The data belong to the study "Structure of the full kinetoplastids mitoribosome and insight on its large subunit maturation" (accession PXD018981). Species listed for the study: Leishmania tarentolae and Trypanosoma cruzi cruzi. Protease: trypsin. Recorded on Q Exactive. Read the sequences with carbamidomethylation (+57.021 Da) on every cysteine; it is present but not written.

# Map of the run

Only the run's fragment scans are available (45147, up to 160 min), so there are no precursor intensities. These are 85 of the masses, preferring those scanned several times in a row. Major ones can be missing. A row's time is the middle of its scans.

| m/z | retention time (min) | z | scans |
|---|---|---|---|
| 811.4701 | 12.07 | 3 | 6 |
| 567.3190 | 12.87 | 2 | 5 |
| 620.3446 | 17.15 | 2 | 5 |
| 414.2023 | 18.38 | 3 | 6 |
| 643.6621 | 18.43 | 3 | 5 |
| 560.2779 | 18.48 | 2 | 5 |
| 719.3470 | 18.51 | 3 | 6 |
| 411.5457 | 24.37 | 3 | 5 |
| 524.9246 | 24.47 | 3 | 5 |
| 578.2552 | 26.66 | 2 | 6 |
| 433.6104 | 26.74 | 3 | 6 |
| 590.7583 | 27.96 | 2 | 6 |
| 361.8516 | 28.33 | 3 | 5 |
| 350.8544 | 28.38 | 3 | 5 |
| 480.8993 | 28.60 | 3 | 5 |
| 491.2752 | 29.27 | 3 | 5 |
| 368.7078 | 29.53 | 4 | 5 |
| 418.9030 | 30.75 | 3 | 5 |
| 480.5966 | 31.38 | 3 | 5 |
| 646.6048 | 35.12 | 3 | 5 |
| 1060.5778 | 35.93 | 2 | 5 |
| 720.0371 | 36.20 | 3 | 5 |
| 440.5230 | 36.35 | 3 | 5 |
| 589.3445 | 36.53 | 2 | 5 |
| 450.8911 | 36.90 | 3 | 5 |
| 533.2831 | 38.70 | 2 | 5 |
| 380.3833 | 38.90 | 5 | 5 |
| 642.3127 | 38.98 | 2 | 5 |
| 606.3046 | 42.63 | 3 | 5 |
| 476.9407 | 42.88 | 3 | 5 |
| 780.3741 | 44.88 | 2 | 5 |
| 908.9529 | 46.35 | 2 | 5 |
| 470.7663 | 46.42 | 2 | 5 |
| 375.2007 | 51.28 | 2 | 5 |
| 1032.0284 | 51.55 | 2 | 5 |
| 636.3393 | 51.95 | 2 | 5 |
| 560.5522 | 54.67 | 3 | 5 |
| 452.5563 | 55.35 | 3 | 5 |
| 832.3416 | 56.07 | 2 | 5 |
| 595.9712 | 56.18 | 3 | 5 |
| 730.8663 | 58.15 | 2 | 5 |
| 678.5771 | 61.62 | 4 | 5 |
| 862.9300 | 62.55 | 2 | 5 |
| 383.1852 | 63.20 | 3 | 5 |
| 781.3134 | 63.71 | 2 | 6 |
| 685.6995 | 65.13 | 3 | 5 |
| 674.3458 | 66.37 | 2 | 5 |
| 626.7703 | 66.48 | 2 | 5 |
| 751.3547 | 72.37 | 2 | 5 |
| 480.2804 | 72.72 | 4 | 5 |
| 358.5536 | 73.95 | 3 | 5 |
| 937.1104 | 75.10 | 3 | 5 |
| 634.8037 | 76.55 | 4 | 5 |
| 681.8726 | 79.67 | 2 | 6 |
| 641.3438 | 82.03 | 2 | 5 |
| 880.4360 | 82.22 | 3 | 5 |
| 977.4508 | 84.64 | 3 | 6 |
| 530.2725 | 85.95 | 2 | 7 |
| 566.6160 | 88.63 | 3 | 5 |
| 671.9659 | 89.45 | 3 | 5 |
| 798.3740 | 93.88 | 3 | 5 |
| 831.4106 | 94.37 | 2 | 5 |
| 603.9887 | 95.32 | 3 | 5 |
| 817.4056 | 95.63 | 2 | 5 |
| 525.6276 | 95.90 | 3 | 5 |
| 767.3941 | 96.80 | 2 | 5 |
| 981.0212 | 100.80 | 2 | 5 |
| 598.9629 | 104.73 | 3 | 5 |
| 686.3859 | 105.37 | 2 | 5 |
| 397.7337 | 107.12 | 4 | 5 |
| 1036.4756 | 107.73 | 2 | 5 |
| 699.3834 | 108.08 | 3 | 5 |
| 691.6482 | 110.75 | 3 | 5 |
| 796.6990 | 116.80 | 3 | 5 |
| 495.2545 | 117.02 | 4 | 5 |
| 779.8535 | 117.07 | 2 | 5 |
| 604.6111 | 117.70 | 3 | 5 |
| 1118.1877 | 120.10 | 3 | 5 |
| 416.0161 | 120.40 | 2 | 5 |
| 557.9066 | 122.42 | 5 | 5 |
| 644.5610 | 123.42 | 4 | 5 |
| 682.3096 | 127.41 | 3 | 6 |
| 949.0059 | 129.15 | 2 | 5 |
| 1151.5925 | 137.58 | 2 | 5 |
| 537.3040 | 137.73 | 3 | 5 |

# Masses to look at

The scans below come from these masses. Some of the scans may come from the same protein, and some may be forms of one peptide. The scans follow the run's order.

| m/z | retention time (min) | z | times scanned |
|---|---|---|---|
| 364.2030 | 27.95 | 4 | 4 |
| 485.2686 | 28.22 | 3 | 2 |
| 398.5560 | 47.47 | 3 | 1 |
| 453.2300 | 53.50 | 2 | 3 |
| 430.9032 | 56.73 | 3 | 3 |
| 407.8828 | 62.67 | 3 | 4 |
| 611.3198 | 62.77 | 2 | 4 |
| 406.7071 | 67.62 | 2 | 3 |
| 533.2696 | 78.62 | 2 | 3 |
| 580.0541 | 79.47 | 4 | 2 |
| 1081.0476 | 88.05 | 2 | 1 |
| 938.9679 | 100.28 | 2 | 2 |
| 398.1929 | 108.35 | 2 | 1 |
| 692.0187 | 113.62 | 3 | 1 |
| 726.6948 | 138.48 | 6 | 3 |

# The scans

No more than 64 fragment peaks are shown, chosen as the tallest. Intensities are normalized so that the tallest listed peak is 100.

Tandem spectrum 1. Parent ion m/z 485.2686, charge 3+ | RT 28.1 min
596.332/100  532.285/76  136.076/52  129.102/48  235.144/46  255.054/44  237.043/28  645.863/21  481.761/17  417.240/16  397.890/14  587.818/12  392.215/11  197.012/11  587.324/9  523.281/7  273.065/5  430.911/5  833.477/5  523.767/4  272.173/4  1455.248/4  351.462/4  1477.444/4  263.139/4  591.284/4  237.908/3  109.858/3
Suggested sequence: YVKTEGYGKRPR
Certainty: almost certain, 99%
Runners-up: n/a
Source protein: Uncharacterized protein (C3747_7g324, A0A2V2XHM1, Trypanosoma cruzi)
Peaks accounted for: 272.173 y2; 833.477 y7; 417.240 y7^2; 481.761 y8^2; 532.285 y9^2; 596.332 y10^2; 397.890 y10^3; 645.863 y11^2; 430.911 y11^3; 263.139 b2; 523.281 y9-H2O^2; 523.767 y9-NH3^2; 587.324 y10-H2O^2; 587.818 y10-NH3^2; 235.144 a2; 136.076 Imm-Y

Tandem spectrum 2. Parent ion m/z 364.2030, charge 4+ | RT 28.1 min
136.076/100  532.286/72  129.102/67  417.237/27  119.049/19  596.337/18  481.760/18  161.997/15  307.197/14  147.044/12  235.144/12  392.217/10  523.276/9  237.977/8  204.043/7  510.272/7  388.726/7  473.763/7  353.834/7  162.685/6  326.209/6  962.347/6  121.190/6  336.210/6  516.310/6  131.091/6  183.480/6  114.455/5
Same neutral mass as scan 1, in a different charge state and at about the same time. The peaks in common include that scan's y7^2, y8^2, y9^2 and y10^2.
Suggested sequence: YVKTEGYGKRPR
Certainty: almost certain, 99%
Runners-up: n/a
Source protein: Uncharacterized protein (C3747_7g324, A0A2V2XHM1, Trypanosoma cruzi)
Peaks accounted for: 307.197 y5^2; 388.726 y6^2; 417.237 y7^2; 481.760 y8^2; 532.286 y9^2; 596.337 y10^2; 523.276 y9-H2O^2; 235.144 a2; 136.076 Imm-Y

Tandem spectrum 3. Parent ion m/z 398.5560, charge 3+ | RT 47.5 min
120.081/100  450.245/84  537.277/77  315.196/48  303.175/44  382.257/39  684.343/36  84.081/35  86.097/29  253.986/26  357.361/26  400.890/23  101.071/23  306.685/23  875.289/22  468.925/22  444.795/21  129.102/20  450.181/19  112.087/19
Suggested sequence: RPKQFSFGAR
Certainty: almost certain, 99%
Runners-up: n/a
Source protein: Uncharacterized protein (C3747_7g324, A0A2V2XHM1, Trypanosoma cruzi)
Peaks accounted for: 303.175 y3; 450.245 y4; 537.277 y5; 684.343 y6; 382.257 b3; 84.081 Imm-K-NH3; 101.071 Imm-Q; 112.087 Imm-R-NH3; 120.081 Imm-F

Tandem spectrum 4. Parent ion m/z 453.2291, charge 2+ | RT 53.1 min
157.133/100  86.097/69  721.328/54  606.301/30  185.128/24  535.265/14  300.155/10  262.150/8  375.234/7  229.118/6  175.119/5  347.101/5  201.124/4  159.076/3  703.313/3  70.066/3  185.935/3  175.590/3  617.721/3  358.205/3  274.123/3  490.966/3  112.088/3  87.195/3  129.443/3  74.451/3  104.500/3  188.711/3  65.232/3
Suggested sequence: ALDACLSR
Certainty: almost certain, 99%
Runners-up: n/a
Source protein: Uncharacterized protein (C3747_7g324, A0A2V2XHM1, Trypanosoma cruzi)
Peaks accounted for: 175.119 y1; 262.150 y2; 375.234 y3; 535.265 y4; 606.301 y5; 721.328 y6; 185.128 b2; 300.155 b3; 358.205 y3-NH3; 703.313 y6-H2O; 157.133 a2; 201.124 internal LS; 229.118 internal LD; 274.123 internal CL; 347.101 internal DAC; 86.097 Imm-L/I; 112.088 Imm-R-NH3

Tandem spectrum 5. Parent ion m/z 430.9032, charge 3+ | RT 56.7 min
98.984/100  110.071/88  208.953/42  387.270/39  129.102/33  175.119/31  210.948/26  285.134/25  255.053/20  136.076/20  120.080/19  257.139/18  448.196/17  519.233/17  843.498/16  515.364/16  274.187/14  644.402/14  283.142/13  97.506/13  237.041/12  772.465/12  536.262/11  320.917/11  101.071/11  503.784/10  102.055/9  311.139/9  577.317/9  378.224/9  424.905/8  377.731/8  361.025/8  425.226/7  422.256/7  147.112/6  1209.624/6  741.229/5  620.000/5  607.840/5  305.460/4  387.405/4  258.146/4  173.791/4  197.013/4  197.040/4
Suggested sequence: HFYAQEKLVR
Certainty: almost certain, 99%
Runners-up: n/a
Source protein: Uncharacterized protein (C3747_7g324, A0A2V2XHM1, Trypanosoma cruzi)
Peaks accounted for: 175.119 y1; 274.187 y2; 387.270 y3; 515.364 y4; 644.402 y5; 772.465 y6; 843.498 y7; 422.256 y7^2; 503.784 y8^2; 577.317 y9^2; 285.134 b2; 448.196 b3; 519.233 b4; 377.731 y6-H2O^2; 378.224 y6-NH3^2; 257.139 a2; 424.905 p-H2O^3; 425.226 p-NH3^3; 258.146 internal EK; 283.142 internal FY-CO; 311.139 internal FY; 101.071 Imm-Q; 102.055 Imm-E; 110.071 Imm-H; 120.080 Imm-F; 136.076 Imm-Y

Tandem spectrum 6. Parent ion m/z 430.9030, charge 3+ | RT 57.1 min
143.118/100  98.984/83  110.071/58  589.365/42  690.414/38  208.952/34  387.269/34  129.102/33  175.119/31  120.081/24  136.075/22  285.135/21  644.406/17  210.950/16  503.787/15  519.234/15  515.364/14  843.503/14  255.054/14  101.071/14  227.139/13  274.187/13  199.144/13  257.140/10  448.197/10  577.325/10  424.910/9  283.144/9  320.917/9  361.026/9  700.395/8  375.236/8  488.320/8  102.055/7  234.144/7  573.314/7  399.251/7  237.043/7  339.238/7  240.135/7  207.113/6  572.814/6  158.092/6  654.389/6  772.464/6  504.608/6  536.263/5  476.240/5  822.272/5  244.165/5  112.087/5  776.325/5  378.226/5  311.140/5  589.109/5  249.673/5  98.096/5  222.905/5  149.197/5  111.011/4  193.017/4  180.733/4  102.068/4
Same precursor as scan 5 and at about the same time. The peaks in common include scan 5's y2, y3, y4, y5, y6, y7, y8^2 and y9^2.
Suggested sequence: HFYAQEKLVR
Certainty: almost certain, 99%
Runners-up: n/a
Source protein: Uncharacterized protein (C3747_7g324, A0A2V2XHM1, Trypanosoma cruzi)
Peaks accounted for: 175.119 y1; 274.187 y2; 387.269 y3; 515.364 y4; 644.406 y5; 772.464 y6; 843.503 y7; 503.787 y8^2; 577.325 y9^2; 285.135 b2; 448.197 b3; 519.234 b4; 776.325 b6; 158.092 y1-NH3; 249.673 y4-NH3^2; 378.226 y6-NH3^2; 257.140 a2; 101.071 Imm-Q; 102.055 Imm-E; 110.071 Imm-H; 112.087 Imm-R-NH3; 120.081 Imm-F; 136.075 Imm-Y

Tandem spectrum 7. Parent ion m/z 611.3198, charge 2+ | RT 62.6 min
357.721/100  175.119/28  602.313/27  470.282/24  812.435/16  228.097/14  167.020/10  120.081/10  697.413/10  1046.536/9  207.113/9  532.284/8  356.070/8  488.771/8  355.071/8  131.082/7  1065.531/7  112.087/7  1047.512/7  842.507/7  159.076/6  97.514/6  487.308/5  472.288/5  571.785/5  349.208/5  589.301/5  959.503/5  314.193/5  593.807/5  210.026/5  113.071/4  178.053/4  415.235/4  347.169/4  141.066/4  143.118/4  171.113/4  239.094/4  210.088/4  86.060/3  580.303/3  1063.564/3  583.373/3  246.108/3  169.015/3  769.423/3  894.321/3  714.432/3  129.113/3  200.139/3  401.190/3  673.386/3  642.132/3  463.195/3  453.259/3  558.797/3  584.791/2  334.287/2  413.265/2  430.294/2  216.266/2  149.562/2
Suggested sequence: GTSFDNLGVRR
Certainty: almost certain, 99%
Runners-up: n/a
Source protein: Uncharacterized protein (C3747_7g324, A0A2V2XHM1, Trypanosoma cruzi)
Peaks accounted for: 175.119 y1; 487.308 y4; 714.432 y6; 357.721 y6^2; 415.235 y7^2; 488.771 y8^2; 1063.564 y9; 532.284 y9^2; 159.076 b2; 246.108 b3; 1047.512 b10; 314.193 y2-NH3; 413.265 y3-NH3; 470.282 y4-NH3; 583.373 y5-NH3; 697.413 y6-NH3; 349.208 y6-NH3^2; 812.435 y7-NH3; 959.503 y8-NH3; 1046.536 y9-NH3; 141.066 b2-H2O; 228.097 b3-H2O; 131.082 a2; 602.313 p-H2O^2; 143.118 internal LG-CO; 171.113 internal LG; 112.087 Imm-R-NH3; 120.081 Imm-F; 129.113 Imm-R

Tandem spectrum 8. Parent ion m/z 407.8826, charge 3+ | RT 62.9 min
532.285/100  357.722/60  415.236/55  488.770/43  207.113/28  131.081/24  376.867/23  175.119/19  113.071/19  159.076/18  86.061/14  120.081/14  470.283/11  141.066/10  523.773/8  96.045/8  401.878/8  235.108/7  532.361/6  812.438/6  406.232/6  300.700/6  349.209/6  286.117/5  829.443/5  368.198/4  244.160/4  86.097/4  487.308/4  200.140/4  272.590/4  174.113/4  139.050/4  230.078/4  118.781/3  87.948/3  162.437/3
Same neutral mass as scan 7, in a different charge state and at about the same time. Shared peaks include that scan's b2, y1, y4, y6^2, y7^2, y8^2 and y9^2.
Suggested sequence: GTSFDNLGVRR
Certainty: almost certain, 99%
Runners-up: n/a
Source protein: Uncharacterized protein (C3747_7g324, A0A2V2XHM1, Trypanosoma cruzi)
Peaks accounted for: 175.119 y1; 487.308 y4; 244.160 y4^2; 300.700 y5^2; 357.722 y6^2; 415.236 y7^2; 488.770 y8^2; 532.285 y9^2; 159.076 b2; 470.283 y4-NH3; 349.209 y6-NH3^2; 812.438 y7-NH3; 406.232 y7-H2O^2; 523.773 y9-NH3^2; 141.066 b2-H2O; 131.081 a2; 401.878 p-H2O^3; 207.113 internal SF-CO; 230.078 internal DN; 235.108 internal SF; 86.097 Imm-L/I; 120.081 Imm-F

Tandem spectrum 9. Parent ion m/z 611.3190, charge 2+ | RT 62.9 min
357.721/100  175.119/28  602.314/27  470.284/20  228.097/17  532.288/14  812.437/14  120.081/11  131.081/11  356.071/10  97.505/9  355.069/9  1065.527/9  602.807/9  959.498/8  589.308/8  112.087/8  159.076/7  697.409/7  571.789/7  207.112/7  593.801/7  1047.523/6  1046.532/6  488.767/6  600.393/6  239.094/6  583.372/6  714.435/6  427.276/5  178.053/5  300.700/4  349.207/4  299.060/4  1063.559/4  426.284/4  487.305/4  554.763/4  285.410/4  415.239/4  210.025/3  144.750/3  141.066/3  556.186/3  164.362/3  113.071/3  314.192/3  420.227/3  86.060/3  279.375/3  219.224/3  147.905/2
Same precursor as scan 7 and at about the same time. The peaks in common include that scan's y1, y4, y6, y6^2, y7^2, y8^2, y9 and y9^2.
Suggested sequence: GTSFDNLGVRR
Certainty: almost certain, 99%
Runners-up: n/a
Source protein: Uncharacterized protein (C3747_7g324, A0A2V2XHM1, Trypanosoma cruzi)
Peaks accounted for: 175.119 y1; 487.305 y4; 600.393 y5; 300.700 y5^2; 714.435 y6; 357.721 y6^2; 415.239 y7^2; 488.767 y8^2; 1063.559 y9; 532.288 y9^2; 159.076 b2; 1047.523 b10; 314.192 y2-NH3; 470.284 y4-NH3; 583.372 y5-NH3; 697.409 y6-NH3; 349.207 y6-NH3^2; 812.437 y7-NH3; 959.498 y8-NH3; 1046.532 y9-NH3; 141.066 b2-H2O; 228.097 b3-H2O; 131.081 a2; 602.314 p-H2O^2; 602.807 p-NH3^2; 426.284 internal LGVR; 112.087 Imm-R-NH3; 120.081 Imm-F

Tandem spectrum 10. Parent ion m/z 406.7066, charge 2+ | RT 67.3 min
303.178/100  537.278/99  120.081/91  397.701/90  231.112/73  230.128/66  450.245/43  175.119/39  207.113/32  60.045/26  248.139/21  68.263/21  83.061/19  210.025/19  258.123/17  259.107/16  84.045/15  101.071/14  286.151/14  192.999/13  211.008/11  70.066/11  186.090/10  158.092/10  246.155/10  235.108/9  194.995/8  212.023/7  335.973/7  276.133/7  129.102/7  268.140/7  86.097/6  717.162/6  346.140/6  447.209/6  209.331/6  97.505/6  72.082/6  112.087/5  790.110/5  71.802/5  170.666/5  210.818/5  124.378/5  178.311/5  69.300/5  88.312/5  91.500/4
Compared with scan 3, this peptide measures about 381.25 Da lighter. The peaks in common include scan 3's y3, y4 and y5.
Suggested sequence: QFSFGAR
Certainty: highly likely, 95%
Runners-up: n/a
Source protein: Uncharacterized protein (C3747_7g324, A0A2V2XHM1, Trypanosoma cruzi)
Peaks accounted for: 175.119 y1; 246.155 y2; 303.178 y3; 450.245 y4; 537.278 y5; 276.133 b2; 158.092 y1-NH3; 286.151 y3-NH3; 258.123 b2-H2O; 259.107 b2-NH3; 346.140 b3-NH3; 101.071 a1; 248.139 a2; 397.701 p-H2O^2; 207.113 internal FS-CO; 235.108 internal FS; 60.045 Imm-S; 84.045 Imm-Q-NH3; 112.087 Imm-R-NH3; 120.081 Imm-F

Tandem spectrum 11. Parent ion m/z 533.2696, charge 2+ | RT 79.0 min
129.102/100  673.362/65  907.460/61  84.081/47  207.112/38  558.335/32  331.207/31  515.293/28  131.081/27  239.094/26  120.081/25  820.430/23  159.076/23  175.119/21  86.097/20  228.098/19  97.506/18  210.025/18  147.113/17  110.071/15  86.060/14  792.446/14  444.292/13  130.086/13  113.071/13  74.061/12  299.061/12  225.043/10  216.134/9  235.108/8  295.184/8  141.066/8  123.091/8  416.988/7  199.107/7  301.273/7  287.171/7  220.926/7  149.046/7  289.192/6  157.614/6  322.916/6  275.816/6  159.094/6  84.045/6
Compared with scan 9, the neutral mass is about 156.10 Da lighter. Recurring here: that scan's b2 and y1. Shifted by that mass: that scan's y4 to 331.207 (y3 here), y5 to 444.292 (y4 here), y6 to 558.335 (y5 here), y9 to 907.460 (y8 here).
Suggested sequence: GTSFDNLGVR
Certainty: almost certain, 99%
Runners-up: n/a
Source protein: Uncharacterized protein (C3747_7g324, A0A2V2XHM1, Trypanosoma cruzi)
Peaks accounted for: 175.119 y1; 331.207 y3; 444.292 y4; 558.335 y5; 673.362 y6; 820.430 y7; 907.460 y8; 159.076 b2; 141.066 b2-H2O; 228.098 b3-H2O; 131.081 a2; 207.112 internal SF-CO; 235.108 internal SF; 74.061 Imm-T; 86.097 Imm-L/I; 120.081 Imm-F

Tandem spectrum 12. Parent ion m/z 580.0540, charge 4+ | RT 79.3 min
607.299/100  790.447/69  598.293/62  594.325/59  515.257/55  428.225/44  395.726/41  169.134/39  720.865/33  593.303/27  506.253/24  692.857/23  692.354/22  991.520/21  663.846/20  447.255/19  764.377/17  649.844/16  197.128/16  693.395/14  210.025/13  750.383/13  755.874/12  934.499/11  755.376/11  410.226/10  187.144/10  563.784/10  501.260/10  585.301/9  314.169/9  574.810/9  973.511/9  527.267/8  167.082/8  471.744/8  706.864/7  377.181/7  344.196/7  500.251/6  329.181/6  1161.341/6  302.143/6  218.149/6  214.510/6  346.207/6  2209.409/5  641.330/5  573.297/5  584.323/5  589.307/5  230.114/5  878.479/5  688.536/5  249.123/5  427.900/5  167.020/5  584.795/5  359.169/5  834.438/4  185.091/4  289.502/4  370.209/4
Suggested sequence: RAGRGEIDSSPSLGGSPVFTQAK
Certainty: almost certain, 99%
Runners-up: n/a
Source protein: Uncharacterized protein (C3747_7g324, A0A2V2XHM1, Trypanosoma cruzi)
Peaks accounted for: 218.149 y2; 346.207 y3; 447.255 y4; 594.325 y5; 693.395 y6; 790.447 y7; 395.726 y7^2; 934.499 y9; 991.520 y10; 314.169 b6^2; 428.225 b8^2; 471.744 b9^2; 515.257 b10^2; 563.784 b11^2; 607.299 b12^2; 663.846 b13^2; 692.354 b14^2; 720.865 b15^2; 764.377 b16^2; 329.181 y3-NH3; 973.511 y10-H2O; 506.253 b10-H2O^2; 598.293 b12-H2O^2; 755.376 b16-H2O^2; 755.874 b16-NH3^2; 167.082 internal SP-H2O; 169.134 internal PV-CO; 185.091 internal SP; 197.128 internal PV; 230.114 internal TQ; 249.123 internal FT; 344.196 internal PVF; 359.169 internal FTQ-H2O; 377.181 internal FTQ; 692.857 b14^2 13C

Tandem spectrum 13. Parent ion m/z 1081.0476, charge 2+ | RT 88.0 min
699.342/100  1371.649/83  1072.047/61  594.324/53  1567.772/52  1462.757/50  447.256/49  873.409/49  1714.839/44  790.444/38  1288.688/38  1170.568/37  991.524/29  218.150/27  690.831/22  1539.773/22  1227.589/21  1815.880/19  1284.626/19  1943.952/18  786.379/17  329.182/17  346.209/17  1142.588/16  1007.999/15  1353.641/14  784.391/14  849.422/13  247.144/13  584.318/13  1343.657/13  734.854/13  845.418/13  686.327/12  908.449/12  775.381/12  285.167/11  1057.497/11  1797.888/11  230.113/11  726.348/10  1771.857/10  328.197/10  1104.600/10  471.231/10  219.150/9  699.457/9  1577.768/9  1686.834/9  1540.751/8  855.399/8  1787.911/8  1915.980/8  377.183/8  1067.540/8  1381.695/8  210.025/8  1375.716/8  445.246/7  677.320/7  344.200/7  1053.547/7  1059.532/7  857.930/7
Compared with scan 12, the neutral mass is about 156.11 Da lighter. The peaks in common include scan 12's y2, y3, y4, y5, y7 and y10. Shifted by that mass, divided by the ion's charge: scan 12's b16^2 to 686.327 (b15^2 here).
Suggested sequence: AGRGEIDSSPSLGGSPVFTQAK
Certainty: almost certain, 99%
Runners-up: n/a
Source protein: Uncharacterized protein (C3747_7g324, A0A2V2XHM1, Trypanosoma cruzi)
Peaks accounted for: 218.150 y2; 346.209 y3; 447.256 y4; 594.324 y5; 790.444 y7; 991.524 y10; 1104.600 y11; 1288.688 y13; 1375.716 y14; 1462.757 y15; 1577.768 y16; 285.167 b3; 471.231 b5; 584.318 b6; 699.342 b7; 786.379 b8; 873.409 b9; 1057.497 b11; 1170.568 b12; 1227.589 b13; 1284.626 b14; 1371.649 b15; 686.327 b15^2; 734.854 b16^2; 1567.772 b17; 784.391 b17^2; 1714.839 b18; 857.930 b18^2; 1815.880 b19; 908.449 b19^2; 1943.952 b20; 1007.999 b21^2; 328.197 y3-H2O; 329.182 y3-NH3; 855.399 b9-H2O; 1353.641 b15-H2O; 677.320 b15-H2O^2; 726.348 b16-NH3^2; 775.381 b17-H2O^2; 849.422 b18-NH3^2; 1797.888 b19-H2O; 1142.588 a12; 1343.657 a15; 1539.773 a17; 1686.834 a18; 1072.047 p-H2O^2; 219.150 internal VF-CO; 230.113 internal TQ; 247.144 internal VF; 344.200 internal PVF; 377.183 internal FTQ; 445.246 internal PVFT

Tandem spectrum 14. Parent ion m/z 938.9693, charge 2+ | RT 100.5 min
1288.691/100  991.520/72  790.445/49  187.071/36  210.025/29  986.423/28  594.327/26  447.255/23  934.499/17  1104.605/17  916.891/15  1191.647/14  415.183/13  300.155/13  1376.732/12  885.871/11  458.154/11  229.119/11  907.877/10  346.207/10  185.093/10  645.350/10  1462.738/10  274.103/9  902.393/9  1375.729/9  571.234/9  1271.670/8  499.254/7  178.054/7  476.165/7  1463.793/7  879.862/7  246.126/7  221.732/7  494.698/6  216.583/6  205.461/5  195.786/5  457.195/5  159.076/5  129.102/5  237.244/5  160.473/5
Relative to scan 13, this peptide measures about 284.16 Da lighter. The peaks in common include scan 13's y4, y5, y7, y10, y11, y13, y14 and y15. Shifted by that mass: scan 13's b5 to 187.071 (b2 here), b6 to 300.155 (b3 here), b7 to 415.183 (b4 here).
Suggested sequence: GEIDSSPSLGGSPVFTQAK
Certainty: almost certain, 99%
Runners-up: n/a
Source protein: Uncharacterized protein (C3747_7g324, A0A2V2XHM1, Trypanosoma cruzi)
Peaks accounted for: 346.207 y3; 447.255 y4; 594.327 y5; 790.445 y7; 934.499 y9; 991.520 y10; 1104.605 y11; 1191.647 y12; 1288.691 y13; 1375.729 y14; 1462.738 y15; 187.071 b2; 300.155 b3; 415.183 b4; 129.102 y1-H2O; 1271.670 y13-NH3; 571.234 b6-H2O; 159.076 a2; 185.093 internal SP; 229.119 internal ID; 499.254 internal PSLGGS; 1376.732 y14 13C

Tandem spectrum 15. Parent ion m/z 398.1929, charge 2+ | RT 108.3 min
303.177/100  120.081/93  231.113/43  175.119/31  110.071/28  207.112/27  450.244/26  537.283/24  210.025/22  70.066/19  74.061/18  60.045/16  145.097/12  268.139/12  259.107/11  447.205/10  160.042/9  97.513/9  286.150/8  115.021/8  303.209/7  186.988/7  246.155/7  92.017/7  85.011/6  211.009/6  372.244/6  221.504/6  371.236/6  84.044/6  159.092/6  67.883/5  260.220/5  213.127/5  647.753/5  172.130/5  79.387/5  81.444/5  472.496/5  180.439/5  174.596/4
Against scan 10, the neutral mass is about 17.03 Da lighter. Shared peaks include scan 10's y1, y2, y3 and y4. Moved by the same mass: that scan's b2 to 259.107.
Suggested sequence: [Gln->pyro-Glu]-QFSFGAR
Certainty: almost certain, 99%
Runners-up: n/a
Source protein: Uncharacterized protein (C3747_7g324, A0A2V2XHM1, Trypanosoma cruzi)
Peaks accounted for: 175.119 y1; 246.155 y2; 303.177 y3; 450.244 y4; 259.107 b2; 286.150 y3-NH3; 84.044 a1; 231.113 a2; 60.045 Imm-S; 120.081 Imm-F

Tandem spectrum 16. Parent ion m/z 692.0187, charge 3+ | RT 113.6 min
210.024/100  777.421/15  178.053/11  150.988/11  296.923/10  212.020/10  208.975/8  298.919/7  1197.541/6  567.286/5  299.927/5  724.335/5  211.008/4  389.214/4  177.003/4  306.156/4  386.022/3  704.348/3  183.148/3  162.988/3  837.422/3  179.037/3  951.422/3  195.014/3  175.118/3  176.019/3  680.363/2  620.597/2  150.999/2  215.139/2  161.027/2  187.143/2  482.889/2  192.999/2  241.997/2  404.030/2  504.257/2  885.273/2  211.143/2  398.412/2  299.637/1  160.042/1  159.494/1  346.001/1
Suggested sequence: none found

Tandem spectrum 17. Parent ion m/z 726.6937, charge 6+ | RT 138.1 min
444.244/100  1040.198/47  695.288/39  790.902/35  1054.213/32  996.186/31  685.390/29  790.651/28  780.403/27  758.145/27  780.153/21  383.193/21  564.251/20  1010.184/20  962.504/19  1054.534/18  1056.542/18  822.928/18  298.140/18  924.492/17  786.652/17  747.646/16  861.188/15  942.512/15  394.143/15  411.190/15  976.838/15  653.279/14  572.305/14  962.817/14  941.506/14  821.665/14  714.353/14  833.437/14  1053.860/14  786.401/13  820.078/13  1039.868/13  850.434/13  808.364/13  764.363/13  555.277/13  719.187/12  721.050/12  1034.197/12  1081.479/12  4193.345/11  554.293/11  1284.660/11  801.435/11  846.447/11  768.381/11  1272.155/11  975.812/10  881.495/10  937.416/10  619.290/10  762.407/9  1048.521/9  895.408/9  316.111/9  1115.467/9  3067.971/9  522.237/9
Suggested sequence: no reliable match

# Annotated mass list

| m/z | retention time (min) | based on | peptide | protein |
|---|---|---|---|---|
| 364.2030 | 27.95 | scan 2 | YVKTEGYGKRPR | Uncharacterized protein (A0A2V2XHM1) |
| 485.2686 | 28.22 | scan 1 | YVKTEGYGKRPR | Uncharacterized protein (A0A2V2XHM1) |
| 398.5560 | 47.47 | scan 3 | RPKQFSFGAR | Uncharacterized protein (A0A2V2XHM1) |
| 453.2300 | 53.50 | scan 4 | ALDACLSR | Uncharacterized protein (A0A2V2XHM1) |
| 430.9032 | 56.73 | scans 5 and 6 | HFYAQEKLVR | Uncharacterized protein (A0A2V2XHM1) |
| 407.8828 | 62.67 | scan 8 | GTSFDNLGVRR | Uncharacterized protein (A0A2V2XHM1) |
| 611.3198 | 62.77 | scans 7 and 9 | GTSFDNLGVRR | Uncharacterized protein (A0A2V2XHM1) |
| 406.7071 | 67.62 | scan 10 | QFSFGAR | Uncharacterized protein (A0A2V2XHM1) |
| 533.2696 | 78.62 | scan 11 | GTSFDNLGVR | Uncharacterized protein (A0A2V2XHM1) |
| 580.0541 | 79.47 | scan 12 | RAGRGEIDSSPSLGGSPVFTQAK | Uncharacterized protein (A0A2V2XHM1) |
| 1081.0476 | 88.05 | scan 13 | AGRGEIDSSPSLGGSPVFTQAK | Uncharacterized protein (A0A2V2XHM1) |
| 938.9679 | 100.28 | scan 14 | GEIDSSPSLGGSPVFTQAK | Uncharacterized protein (A0A2V2XHM1) |
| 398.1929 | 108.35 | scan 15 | [Gln->pyro-Glu]-QFSFGAR | Uncharacterized protein (A0A2V2XHM1) |
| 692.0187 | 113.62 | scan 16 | unlabelled | - |
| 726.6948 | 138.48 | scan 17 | unlabelled | - |

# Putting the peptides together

- Scans 1, 2, 3, 4, 5, 6, 7, 8, 9, 10, 11, 12, 13, 14 and 15: 10 peptides of Uncharacterized protein (C3747_7g324, A0A2V2XHM1, Trypanosoma cruzi). These scans cover residues 51-83, 121-128, 168-177 and 189-210 of its 215 residues.